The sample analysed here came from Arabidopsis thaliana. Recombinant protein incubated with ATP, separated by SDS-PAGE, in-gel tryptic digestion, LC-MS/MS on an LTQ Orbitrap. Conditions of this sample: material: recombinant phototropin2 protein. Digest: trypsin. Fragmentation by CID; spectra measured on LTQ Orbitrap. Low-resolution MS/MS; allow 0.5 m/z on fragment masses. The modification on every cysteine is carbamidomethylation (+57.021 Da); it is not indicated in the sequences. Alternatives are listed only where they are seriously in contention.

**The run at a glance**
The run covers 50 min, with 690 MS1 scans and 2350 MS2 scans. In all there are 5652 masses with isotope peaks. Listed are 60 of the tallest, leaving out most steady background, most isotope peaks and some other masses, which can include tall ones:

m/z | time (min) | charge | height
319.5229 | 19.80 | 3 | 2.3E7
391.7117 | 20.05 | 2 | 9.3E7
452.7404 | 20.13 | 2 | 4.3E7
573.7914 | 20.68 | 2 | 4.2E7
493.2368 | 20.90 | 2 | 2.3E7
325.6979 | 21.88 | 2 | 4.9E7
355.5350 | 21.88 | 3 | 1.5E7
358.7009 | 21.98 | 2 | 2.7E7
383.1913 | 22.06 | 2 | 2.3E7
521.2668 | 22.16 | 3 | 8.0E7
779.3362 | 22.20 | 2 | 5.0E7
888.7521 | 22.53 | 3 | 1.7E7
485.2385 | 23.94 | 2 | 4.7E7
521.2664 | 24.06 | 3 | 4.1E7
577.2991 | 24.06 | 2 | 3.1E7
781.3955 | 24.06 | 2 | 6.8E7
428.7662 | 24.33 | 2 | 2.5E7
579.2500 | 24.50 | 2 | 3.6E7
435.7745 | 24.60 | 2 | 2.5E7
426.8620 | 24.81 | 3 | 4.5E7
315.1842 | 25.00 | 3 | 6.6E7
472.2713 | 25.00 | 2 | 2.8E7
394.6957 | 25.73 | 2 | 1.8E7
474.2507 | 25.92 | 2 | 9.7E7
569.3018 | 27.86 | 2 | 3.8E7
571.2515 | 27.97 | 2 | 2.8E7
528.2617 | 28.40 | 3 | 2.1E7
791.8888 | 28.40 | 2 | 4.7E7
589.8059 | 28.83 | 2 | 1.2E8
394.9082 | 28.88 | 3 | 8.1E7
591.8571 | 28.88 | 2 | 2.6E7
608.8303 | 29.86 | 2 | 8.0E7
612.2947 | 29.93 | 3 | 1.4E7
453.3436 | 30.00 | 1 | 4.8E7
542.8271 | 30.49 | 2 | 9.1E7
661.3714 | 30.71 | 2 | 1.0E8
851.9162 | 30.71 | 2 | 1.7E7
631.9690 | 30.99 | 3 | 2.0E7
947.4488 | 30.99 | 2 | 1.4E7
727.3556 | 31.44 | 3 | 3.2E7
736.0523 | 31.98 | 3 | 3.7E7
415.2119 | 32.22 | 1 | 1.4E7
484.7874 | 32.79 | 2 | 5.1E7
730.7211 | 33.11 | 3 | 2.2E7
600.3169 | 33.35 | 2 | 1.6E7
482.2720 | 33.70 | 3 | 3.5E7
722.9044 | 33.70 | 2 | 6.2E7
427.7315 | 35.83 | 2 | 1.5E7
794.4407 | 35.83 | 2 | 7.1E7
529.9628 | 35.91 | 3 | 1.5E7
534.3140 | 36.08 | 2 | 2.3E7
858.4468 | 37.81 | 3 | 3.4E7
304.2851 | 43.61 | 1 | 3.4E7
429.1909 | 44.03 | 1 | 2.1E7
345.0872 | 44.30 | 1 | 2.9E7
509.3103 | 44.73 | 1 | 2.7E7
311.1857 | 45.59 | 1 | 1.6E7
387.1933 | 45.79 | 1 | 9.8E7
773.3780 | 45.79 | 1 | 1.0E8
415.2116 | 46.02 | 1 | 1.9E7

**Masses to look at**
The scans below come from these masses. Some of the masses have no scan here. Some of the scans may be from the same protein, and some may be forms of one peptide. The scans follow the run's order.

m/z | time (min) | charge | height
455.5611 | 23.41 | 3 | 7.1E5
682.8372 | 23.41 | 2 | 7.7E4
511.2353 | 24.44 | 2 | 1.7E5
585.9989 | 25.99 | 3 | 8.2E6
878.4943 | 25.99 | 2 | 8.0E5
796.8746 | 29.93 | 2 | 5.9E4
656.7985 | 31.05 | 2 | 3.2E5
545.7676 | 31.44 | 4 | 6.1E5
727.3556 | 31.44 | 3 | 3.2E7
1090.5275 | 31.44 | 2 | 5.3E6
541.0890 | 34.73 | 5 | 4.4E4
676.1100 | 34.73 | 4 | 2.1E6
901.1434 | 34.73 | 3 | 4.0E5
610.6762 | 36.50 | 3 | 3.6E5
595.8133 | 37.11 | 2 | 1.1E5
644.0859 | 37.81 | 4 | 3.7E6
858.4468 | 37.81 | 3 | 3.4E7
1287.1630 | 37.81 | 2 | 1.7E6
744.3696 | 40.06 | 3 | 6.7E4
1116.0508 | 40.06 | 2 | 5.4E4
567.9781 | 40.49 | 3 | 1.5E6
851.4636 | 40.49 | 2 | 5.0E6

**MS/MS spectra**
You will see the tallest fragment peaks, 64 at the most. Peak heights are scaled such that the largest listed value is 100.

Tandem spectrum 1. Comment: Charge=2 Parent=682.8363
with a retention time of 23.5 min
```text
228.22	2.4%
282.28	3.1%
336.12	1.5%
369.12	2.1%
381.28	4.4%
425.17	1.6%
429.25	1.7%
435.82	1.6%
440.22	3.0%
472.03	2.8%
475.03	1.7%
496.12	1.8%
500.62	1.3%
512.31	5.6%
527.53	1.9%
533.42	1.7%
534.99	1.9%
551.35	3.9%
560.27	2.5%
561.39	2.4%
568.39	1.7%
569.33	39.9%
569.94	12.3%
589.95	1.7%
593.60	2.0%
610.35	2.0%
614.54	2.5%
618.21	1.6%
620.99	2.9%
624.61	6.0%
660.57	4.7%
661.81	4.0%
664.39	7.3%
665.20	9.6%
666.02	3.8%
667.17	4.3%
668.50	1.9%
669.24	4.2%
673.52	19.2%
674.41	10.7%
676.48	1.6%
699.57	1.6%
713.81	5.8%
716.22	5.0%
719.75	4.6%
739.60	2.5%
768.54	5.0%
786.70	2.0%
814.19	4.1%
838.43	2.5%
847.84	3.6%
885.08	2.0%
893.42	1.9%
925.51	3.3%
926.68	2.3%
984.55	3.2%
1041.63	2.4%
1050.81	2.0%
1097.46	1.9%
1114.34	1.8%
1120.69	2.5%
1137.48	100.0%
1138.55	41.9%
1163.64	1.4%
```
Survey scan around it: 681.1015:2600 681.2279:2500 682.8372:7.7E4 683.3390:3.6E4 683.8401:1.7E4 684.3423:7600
Peak assignments: b2 at 228.22, y3 at 381.28, b4 at 440.22, y5 at 551.35, y11²⁺ at 569.33, p-H2O²⁺ at 673.52, b8 at 814.19, y8 at 838.43, y9 at 925.51, y9 iso1 at 926.68, b10 at 984.55, y11 at 1137.48, y11 iso1 at 1138.55
Possible identities:
#1 VKPDSGDDGISFK (confident)

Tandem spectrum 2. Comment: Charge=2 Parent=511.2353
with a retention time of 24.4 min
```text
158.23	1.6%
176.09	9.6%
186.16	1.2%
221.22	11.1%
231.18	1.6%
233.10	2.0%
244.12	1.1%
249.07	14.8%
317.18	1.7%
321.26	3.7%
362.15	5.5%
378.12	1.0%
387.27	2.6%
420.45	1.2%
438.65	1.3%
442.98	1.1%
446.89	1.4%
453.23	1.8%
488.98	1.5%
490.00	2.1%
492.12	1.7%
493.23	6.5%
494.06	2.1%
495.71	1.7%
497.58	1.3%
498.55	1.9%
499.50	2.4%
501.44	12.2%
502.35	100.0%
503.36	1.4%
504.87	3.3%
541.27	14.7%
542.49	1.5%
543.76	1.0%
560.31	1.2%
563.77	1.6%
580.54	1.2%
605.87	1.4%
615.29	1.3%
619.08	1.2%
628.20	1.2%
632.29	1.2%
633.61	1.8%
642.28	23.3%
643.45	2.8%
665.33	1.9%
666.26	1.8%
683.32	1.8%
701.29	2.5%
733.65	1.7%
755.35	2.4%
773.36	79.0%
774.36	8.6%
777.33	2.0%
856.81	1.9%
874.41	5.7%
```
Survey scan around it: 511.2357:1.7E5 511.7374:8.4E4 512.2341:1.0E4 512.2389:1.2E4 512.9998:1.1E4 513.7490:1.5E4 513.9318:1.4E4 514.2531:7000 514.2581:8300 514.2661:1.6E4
Peak assignments: a2 at 221.22, b2 at 249.07, y3 at 321.26, b3-H2O at 362.15, y7²⁺ at 387.27, p-H2O²⁺ at 502.35, y5 at 541.27, y6 at 642.28, y6 iso1 at 643.45, b6 at 701.29, y7-H2O at 755.35, y7 at 773.36, y7 iso1 at 774.36, y8 at 874.41
Possible identities:
#1 FTMTGYSSK (confident)

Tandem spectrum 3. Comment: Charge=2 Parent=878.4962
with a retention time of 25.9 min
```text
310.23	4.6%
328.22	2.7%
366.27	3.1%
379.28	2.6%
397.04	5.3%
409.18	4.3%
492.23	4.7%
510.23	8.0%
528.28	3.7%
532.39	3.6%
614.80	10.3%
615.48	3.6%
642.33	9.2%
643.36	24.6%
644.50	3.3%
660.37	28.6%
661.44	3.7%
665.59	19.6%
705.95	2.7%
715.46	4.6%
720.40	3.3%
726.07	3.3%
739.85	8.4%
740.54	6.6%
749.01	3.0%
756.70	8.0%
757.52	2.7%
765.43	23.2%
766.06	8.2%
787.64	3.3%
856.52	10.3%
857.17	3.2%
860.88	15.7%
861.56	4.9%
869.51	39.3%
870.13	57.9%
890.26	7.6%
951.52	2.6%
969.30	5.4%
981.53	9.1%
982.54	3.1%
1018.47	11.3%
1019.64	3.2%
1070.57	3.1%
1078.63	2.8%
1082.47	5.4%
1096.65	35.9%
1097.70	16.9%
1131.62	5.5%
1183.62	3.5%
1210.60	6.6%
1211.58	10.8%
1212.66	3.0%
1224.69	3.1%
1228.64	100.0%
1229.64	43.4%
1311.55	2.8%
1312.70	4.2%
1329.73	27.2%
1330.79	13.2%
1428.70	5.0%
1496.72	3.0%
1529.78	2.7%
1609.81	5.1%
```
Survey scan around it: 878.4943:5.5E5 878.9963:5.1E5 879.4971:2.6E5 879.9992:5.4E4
Peak assignments: b3-H2O at 310.23, b3 at 328.22, b4-H2O at 409.18, b5 at 528.28, y5 at 532.39, y11²⁺ at 614.80, y6-H2O at 642.33, y6-NH3 at 643.36, y6-NH3 iso1 at 644.50, y6 at 660.37, y6 iso1 at 661.44, y12²⁺ at 665.59, b7-H2O at 720.40, b14-H2O²⁺ at 739.85, y14²⁺ at 765.43, p-H2O²⁺ at 869.51, y8 at 890.26, b9 at 981.53, b9 iso1 at 982.54, y9 at 1018.47, y9 iso1 at 1019.64, b10-H2O at 1078.63, b10 at 1096.65, b10 iso1 at 1097.70, y10 at 1131.62, y11-H2O at 1210.60, y11-NH3 at 1211.58, y11-NH3 iso1 at 1212.66, b11 at 1224.69, y11 at 1228.64, y11 iso1 at 1229.64, y12-NH3 at 1312.70, y12 at 1329.73, y12 iso1 at 1330.79, y13 at 1428.70, b14 at 1496.72, y14 at 1529.78, b15 at 1609.81
Possible identities:
#1 LLTVTPIKDDQGNTIK (confident)

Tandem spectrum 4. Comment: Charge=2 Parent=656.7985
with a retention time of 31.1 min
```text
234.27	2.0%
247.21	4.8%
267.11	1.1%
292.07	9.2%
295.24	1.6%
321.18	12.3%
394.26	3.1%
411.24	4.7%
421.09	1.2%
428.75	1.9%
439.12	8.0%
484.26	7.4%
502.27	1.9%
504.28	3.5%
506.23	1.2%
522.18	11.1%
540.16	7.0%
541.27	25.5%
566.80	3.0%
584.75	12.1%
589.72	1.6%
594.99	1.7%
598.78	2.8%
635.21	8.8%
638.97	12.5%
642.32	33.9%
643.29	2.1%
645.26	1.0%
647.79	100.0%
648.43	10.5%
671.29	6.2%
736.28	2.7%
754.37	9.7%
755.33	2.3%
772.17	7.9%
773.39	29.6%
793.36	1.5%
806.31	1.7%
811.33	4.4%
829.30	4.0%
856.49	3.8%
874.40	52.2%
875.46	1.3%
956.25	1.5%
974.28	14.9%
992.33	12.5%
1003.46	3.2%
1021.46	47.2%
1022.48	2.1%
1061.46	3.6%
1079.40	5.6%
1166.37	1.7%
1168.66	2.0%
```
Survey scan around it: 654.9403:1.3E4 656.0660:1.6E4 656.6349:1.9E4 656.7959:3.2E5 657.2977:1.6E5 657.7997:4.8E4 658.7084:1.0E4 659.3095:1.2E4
Compared with scan 2, this peptide measures about 291.13 Da heavier. Recurring here: that scan's y3, y5, y6, y7 and y8. Moved by the same mass: scan 2's b2 to 540.16 (b5 here), b6 to 992.33 (b9 here).
Peak assignments: y2 at 234.27, b3 at 292.07, y3 at 321.18, a4 at 411.24, b4 at 439.12, y4 at 484.26, b5-H2O at 522.18, b5 at 540.16, y5 at 541.27, y10²⁺ at 584.75, y6 at 642.32, p-H2O²⁺ at 647.79, b6 at 671.29, b7-H2O at 754.37, y7 at 773.39, b8-H2O at 811.33, b8 at 829.30, y8-H2O at 856.49, y8 at 874.40, y8 iso1 at 875.46, b9-H2O at 974.28, b9 at 992.33, y9-H2O at 1003.46, y9 at 1021.46, y9 iso1 at 1022.48, b10-H2O at 1061.46, b10 at 1079.40
Possible identities:
#1 SGFFTMTGYSSK (confident)

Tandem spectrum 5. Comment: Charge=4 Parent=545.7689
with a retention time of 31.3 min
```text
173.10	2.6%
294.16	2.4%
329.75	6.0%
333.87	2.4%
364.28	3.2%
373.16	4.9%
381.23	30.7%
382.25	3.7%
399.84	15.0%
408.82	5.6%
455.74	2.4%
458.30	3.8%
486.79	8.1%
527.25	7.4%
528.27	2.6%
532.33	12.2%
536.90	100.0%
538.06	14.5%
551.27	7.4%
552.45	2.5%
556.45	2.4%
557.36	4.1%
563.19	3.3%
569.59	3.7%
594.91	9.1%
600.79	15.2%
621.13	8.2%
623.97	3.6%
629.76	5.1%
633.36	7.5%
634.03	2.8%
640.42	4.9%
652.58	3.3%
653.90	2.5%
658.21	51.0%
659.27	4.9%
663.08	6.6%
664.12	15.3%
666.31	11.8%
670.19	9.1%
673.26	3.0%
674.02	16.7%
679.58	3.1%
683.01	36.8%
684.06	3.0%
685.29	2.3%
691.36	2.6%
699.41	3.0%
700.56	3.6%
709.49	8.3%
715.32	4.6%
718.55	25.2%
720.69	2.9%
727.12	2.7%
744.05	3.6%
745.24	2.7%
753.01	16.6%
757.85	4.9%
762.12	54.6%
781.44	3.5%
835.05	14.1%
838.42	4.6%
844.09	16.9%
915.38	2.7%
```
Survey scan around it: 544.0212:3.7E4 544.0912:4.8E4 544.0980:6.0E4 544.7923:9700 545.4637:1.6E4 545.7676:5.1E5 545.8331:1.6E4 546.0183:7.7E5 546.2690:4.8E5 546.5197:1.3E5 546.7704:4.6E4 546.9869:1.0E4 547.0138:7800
Peak assignments: b2 at 173.10, y2 at 294.16, y3 at 381.23, y3 iso1 at 382.25, b5-H2O at 527.25, b5-H2O iso1 at 528.27, y5 at 551.27, y5 iso1 at 552.45, y12²⁺ at 633.36, b6 at 658.21, b6 iso1 at 659.27, y6 at 666.31, y19³⁺ at 670.19, y13-H2O²⁺ at 674.02, y13²⁺ at 683.01, y14-H2O²⁺ at 709.49, y14²⁺ at 718.55, y15-H2O²⁺ at 753.01, b15²⁺ at 757.85, y15²⁺ at 762.12, y7 at 781.44, b17-H2O²⁺ at 835.05, b17²⁺ at 844.09, b9 at 915.38
Possible identities:
#1 TAEWGLSAVKPDSGDDGISFK (confident)

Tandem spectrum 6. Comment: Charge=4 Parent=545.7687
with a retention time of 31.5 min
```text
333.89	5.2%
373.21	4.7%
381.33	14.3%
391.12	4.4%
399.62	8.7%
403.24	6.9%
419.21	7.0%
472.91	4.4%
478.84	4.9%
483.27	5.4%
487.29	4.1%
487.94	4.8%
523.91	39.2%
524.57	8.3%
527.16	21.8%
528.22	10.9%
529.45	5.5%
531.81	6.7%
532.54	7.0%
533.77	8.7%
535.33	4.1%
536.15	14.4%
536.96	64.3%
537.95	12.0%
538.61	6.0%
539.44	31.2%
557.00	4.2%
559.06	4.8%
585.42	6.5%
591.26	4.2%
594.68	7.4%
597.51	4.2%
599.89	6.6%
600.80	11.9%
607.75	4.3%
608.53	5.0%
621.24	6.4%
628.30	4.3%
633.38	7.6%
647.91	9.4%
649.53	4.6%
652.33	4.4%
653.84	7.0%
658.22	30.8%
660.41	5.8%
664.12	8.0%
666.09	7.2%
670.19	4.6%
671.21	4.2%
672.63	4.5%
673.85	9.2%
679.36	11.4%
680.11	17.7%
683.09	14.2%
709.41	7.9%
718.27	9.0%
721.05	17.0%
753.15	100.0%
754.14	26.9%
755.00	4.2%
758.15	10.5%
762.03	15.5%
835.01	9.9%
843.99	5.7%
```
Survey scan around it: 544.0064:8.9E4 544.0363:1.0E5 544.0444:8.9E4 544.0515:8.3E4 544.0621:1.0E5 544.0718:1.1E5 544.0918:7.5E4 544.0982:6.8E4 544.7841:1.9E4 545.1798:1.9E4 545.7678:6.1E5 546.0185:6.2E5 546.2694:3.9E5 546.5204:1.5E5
The same precursor as scan 5 and at about the same time. Recurring here: that scan's b6, b15²⁺, y3, y13²⁺, y14²⁺ and y15²⁺.
Peak assignments: y3 at 381.33, b5-H2O at 527.16, b6 at 658.22, y13²⁺ at 683.09, y14²⁺ at 718.27, b15²⁺ at 758.15, y15²⁺ at 762.03, b17-H2O²⁺ at 835.01
Possible identities:
#1 TAEWGLSAVKPDSGDDGISFK (confident)

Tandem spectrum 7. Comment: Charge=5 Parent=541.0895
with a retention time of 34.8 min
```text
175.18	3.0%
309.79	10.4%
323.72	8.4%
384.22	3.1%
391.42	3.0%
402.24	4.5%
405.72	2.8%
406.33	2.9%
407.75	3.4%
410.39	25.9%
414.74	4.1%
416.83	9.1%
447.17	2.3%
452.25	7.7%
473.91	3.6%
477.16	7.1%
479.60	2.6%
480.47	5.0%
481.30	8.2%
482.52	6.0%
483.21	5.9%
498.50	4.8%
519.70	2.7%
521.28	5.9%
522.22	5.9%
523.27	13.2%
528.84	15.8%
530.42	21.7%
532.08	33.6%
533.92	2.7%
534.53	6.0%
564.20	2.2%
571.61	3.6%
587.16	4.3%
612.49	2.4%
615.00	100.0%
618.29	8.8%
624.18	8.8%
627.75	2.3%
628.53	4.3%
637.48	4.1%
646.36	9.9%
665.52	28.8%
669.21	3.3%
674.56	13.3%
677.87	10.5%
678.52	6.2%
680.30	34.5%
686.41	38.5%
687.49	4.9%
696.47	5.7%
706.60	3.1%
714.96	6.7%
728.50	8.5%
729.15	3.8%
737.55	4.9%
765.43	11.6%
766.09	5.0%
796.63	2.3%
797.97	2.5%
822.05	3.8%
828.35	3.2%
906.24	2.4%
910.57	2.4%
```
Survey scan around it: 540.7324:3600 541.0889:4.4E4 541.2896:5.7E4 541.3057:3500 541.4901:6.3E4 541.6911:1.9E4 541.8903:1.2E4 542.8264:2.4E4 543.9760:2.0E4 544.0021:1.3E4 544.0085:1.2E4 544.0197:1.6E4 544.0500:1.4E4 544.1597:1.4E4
Compared with scan 3, the neutral mass is about 945.43 Da heavier. The peaks in common include scan 3's y5, y11²⁺, y12²⁺ and y14²⁺.
Peak assignments: b6²⁺ at 323.72, b4-H2O at 384.22, b4 at 402.24, b7²⁺ at 416.83, b5-H2O at 481.30, b9²⁺ at 530.42, y5 at 532.08, y11²⁺ at 615.00, a6 or y17-H2O³⁺ at 618.29, y17³⁺ at 624.18, b6 at 646.36, y12²⁺ at 665.52, b12-H2O²⁺ at 677.87, y18-H2O³⁺ at 680.30, y18³⁺ at 686.41, y13²⁺ at 714.96, b13-H2O²⁺ at 728.50, y14²⁺ at 765.43, y15²⁺ at 822.05
Possible identities:
#1 KDGTPFWNLLTVTPIKDDQGNTIK (fairly confident)

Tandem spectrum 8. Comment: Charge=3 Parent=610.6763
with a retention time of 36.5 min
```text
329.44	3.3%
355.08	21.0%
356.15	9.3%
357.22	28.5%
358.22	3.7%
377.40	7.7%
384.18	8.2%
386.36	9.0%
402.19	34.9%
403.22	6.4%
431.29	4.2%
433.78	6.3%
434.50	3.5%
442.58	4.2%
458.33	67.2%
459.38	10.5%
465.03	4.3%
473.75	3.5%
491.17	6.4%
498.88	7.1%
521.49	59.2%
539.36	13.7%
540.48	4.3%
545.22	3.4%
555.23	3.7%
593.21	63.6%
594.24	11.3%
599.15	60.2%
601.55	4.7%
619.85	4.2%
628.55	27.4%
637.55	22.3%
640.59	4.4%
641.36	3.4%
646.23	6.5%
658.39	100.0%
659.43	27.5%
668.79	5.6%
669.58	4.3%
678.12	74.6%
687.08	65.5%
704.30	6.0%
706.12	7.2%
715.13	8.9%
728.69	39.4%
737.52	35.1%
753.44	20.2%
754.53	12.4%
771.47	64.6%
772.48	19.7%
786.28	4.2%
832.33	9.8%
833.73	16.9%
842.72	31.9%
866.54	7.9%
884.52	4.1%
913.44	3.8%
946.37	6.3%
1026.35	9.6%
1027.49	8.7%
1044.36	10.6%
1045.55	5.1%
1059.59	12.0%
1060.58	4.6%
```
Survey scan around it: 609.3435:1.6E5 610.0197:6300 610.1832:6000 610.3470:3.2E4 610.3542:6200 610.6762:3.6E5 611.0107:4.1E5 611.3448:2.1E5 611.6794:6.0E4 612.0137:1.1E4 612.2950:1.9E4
Compared with scan 7, the neutral mass is about 871.40 Da lighter. The peaks in common include scan 7's b4 and b6. Shifted by that mass, divided by the ion's charge: scan 7's y15²⁺ to 386.36 (y7²⁺ here).
Peak assignments: y3 at 357.22, y3 iso1 at 358.22, b4-H2O at 384.18, y7²⁺ at 386.36, b4 at 402.19, b4 iso1 at 403.22, y4 at 458.33, y4 iso1 at 459.38, b8²⁺ at 473.75, b9-H2O²⁺ at 521.49, y5-H2O at 539.36, y5-H2O iso1 at 540.48, y10²⁺ at 593.21, b11-H2O²⁺ at 628.55, b11²⁺ at 637.55, b6 at 646.23, y6 at 658.39, y6 iso1 at 659.43, b12²⁺ at 687.08, y12²⁺ at 715.13, b13²⁺ at 737.52, y7-H2O at 753.44, y7-H2O iso1 at 754.53, y7 at 771.47, y7 iso1 at 772.48, b7 at 832.33, b15²⁺ at 842.72, y8-H2O at 866.54, y8 at 884.52, b8 at 946.37, b9 at 1059.59, b9 iso1 at 1060.58
Possible identities:
#1 KDGTPFWNLLTVTPIK (confident)

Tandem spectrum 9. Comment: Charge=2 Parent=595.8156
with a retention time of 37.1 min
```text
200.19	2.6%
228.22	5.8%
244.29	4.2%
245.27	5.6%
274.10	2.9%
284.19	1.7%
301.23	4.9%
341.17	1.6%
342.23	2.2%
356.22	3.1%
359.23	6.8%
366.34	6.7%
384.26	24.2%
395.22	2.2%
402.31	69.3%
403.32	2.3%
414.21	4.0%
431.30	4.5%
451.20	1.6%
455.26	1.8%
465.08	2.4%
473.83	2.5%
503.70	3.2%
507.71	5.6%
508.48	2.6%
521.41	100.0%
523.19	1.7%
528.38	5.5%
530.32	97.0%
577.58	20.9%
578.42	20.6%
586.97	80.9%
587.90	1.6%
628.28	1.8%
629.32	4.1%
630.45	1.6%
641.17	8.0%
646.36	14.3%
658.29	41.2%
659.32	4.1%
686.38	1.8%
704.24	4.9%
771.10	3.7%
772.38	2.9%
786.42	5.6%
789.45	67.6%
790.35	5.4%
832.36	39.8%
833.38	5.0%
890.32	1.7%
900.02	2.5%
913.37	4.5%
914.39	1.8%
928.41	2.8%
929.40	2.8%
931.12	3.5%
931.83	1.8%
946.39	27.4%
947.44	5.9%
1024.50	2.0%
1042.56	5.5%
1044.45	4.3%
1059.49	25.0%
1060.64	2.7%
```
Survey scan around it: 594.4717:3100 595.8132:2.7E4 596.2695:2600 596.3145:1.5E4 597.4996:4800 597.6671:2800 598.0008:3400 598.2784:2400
Compared with scan 8, the neutral mass is about 639.39 Da lighter. Recurring here: that scan's b4, b6, b7, b8 and b9. Moved by the same mass: scan 8's y8 to 245.27 (y2 here).
Peak assignments: y2 at 245.27, b3 at 301.23, y3-H2O at 341.17, y3-NH3 at 342.23, y3 at 359.23, b4-H2O at 384.26, b4 at 402.31, b4 iso1 at 403.32, y4-NH3 at 528.38, b9²⁺ at 530.32, p-H2O²⁺ at 586.97, b6-H2O at 628.28, b6-NH3 at 629.32, b6-NH3 iso1 at 630.45, b6 at 646.36, y6-NH3 at 772.38, y6 at 789.45, y6 iso1 at 790.35, b7 at 832.36, b7 iso1 at 833.38, b8-H2O at 928.41, b8 at 946.39, b9-NH3 at 1042.56, y9-H2O at 1044.45, b9 at 1059.49, b9 iso1 at 1060.64
Possible identities:
#1 KDGTPFWNLL (confident)

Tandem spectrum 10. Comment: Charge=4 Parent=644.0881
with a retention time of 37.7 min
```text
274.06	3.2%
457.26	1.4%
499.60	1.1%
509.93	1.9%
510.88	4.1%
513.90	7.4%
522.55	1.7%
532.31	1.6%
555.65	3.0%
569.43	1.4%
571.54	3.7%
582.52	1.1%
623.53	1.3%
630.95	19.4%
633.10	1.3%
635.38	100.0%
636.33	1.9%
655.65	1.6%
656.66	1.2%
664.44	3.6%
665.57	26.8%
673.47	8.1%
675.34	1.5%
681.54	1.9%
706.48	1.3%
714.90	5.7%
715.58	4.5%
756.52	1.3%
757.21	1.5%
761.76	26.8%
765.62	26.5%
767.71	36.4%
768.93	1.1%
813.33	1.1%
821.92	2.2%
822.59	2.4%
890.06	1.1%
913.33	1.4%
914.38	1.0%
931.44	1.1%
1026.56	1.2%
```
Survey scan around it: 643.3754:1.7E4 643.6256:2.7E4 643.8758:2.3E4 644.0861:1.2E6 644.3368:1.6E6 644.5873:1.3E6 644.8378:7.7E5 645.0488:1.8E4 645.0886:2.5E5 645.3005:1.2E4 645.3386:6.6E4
Compared with scan 7, the neutral mass is about 128.09 Da lighter. Shared peaks include that scan's y12²⁺, y13²⁺, y14²⁺ and y15²⁺. Moved by the same mass: that scan's b4 to 274.06 (b3 here).
Peak assignments: b3 at 274.06, y14³⁺ at 510.88, b12-H2O²⁺ at 664.44, y12²⁺ at 665.57, b12²⁺ at 673.47, y13²⁺ at 714.90, y20-H2O³⁺ or y20-NH3³⁺ at 761.76, y14²⁺ at 765.62, y20³⁺ at 767.71, y15²⁺ at 821.92
Possible identities:
#1 DGTPFWNLLTVTPIKDDQGNTIK (fairly confident)

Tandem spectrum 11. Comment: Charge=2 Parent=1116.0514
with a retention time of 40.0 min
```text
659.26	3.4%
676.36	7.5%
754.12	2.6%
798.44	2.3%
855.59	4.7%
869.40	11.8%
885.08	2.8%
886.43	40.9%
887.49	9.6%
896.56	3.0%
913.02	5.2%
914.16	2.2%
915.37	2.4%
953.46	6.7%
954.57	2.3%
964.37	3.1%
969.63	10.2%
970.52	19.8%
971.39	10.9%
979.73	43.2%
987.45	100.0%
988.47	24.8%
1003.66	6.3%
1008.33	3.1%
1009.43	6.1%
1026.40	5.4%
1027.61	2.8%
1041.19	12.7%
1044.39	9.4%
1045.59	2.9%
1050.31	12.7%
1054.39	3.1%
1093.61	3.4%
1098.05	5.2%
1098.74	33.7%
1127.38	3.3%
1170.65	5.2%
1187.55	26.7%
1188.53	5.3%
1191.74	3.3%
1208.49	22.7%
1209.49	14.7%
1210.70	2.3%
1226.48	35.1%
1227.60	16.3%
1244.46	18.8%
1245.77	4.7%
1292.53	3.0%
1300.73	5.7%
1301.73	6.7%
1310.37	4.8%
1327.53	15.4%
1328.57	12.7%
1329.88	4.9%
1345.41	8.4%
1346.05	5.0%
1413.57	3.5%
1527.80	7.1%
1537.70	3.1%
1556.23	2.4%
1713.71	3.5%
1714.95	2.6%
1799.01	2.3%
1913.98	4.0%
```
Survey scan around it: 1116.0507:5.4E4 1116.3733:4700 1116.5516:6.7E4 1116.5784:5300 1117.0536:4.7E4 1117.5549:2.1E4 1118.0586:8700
Peak assignments: y6-NH3 at 659.26, y8-NH3 at 869.40, y8 at 886.43, y8 iso1 at 887.49, y9-H2O at 969.63, y9-NH3 or y17-H2O²⁺ at 970.52, y17²⁺ at 979.73, y9 at 987.45, y9 iso1 at 988.47, b9-H2O at 1026.40, b19-H2O²⁺ at 1041.19, b9 at 1044.39, b10-H2O at 1127.38, y11-NH3 at 1170.65, y11 at 1187.55, y11 iso1 at 1188.53, b11-H2O at 1226.48, b11 at 1244.46, y12 at 1300.73, b12-H2O at 1327.53, b12-H2O iso1 at 1328.57, b12 at 1345.41, b14-H2O at 1537.70, y15 at 1713.71, b16 at 1799.01, b17 at 1913.98
Possible identities:
#1 DGTPFWNLLTVTPIKDDQGN (confident)

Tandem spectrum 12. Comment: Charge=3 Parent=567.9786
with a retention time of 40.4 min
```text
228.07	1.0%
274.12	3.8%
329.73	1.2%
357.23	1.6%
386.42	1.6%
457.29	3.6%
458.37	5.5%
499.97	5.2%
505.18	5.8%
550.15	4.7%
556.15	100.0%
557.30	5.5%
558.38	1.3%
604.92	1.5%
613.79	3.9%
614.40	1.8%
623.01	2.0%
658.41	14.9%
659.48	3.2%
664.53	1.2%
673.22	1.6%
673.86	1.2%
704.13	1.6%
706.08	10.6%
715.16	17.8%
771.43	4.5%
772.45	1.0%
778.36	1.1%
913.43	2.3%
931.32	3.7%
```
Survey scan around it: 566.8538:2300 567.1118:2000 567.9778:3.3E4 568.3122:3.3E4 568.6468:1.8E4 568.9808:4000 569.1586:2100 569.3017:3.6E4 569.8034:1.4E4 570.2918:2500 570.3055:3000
Against scan 8, the neutral mass is about 128.09 Da lighter. Recurring here: that scan's y3, y4, y6, y7 and y12²⁺. Moved by the same mass, divided by the ion's charge: scan 8's b4 to 274.12 (b3 here), b9 to 931.32 (b8 here), b12²⁺ to 623.01 (b11²⁺ here).
Peak assignments: b3 at 274.12, y3 at 357.23, b8-H2O²⁺ at 457.29, y4 at 458.37, y9²⁺ at 499.97, b11-H2O²⁺ at 613.79, b11²⁺ at 623.01, y6 at 658.41, y6 iso1 at 659.48, y12-H2O²⁺ at 706.08, y12²⁺ at 715.16, y7 at 771.43, y7 iso1 at 772.45, b8-H2O at 913.43, b8 at 931.32
Possible identities:
#1 DGTPFWNLLTVTPIK (confident)

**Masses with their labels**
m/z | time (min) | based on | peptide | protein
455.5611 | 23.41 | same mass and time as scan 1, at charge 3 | VKPDSGDDGISFK | PHOT2
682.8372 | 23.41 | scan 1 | VKPDSGDDGISFK | PHOT2
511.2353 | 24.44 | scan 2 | FTMTGYSSK | PHOT2
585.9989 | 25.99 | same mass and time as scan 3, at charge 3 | LLTVTPIKDDQGNTIK | PHOT2
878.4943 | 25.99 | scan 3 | LLTVTPIKDDQGNTIK | PHOT2
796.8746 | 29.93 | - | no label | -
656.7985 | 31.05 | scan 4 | SGFFTMTGYSSK | PHOT2
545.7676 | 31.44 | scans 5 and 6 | TAEWGLSAVKPDSGDDGISFK | PHOT2
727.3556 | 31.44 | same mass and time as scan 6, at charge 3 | TAEWGLSAVKPDSGDDGISFK | PHOT2
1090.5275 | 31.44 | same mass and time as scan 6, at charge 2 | TAEWGLSAVKPDSGDDGISFK | PHOT2
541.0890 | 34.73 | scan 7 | KDGTPFWNLLTVTPIKDDQGNTIK | PHOT2
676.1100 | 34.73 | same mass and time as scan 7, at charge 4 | KDGTPFWNLLTVTPIKDDQGNTIK | PHOT2
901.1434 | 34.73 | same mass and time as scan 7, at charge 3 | KDGTPFWNLLTVTPIKDDQGNTIK | PHOT2
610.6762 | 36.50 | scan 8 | KDGTPFWNLLTVTPIK | PHOT2
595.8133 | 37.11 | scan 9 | KDGTPFWNLL | PHOT2
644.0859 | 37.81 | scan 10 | DGTPFWNLLTVTPIKDDQGNTIK | PHOT2
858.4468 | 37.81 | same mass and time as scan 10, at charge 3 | DGTPFWNLLTVTPIKDDQGNTIK | PHOT2
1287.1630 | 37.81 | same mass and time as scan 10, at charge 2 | DGTPFWNLLTVTPIKDDQGNTIK | PHOT2
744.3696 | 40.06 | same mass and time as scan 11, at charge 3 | DGTPFWNLLTVTPIKDDQGN | PHOT2
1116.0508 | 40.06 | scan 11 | DGTPFWNLLTVTPIKDDQGN | PHOT2
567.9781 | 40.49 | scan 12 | DGTPFWNLLTVTPIK | PHOT2
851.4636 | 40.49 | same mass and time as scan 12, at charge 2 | DGTPFWNLLTVTPIK | PHOT2

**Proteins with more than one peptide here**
- Scans 1, 2, 3, 4, 5, 6, 7, 8, 9, 10, 11 and 12: 11 peptides of Phototropin-2 (PHOT2, P93025). These scans cover residues 70-90, 152-163 and 205-228 of its 915 residues.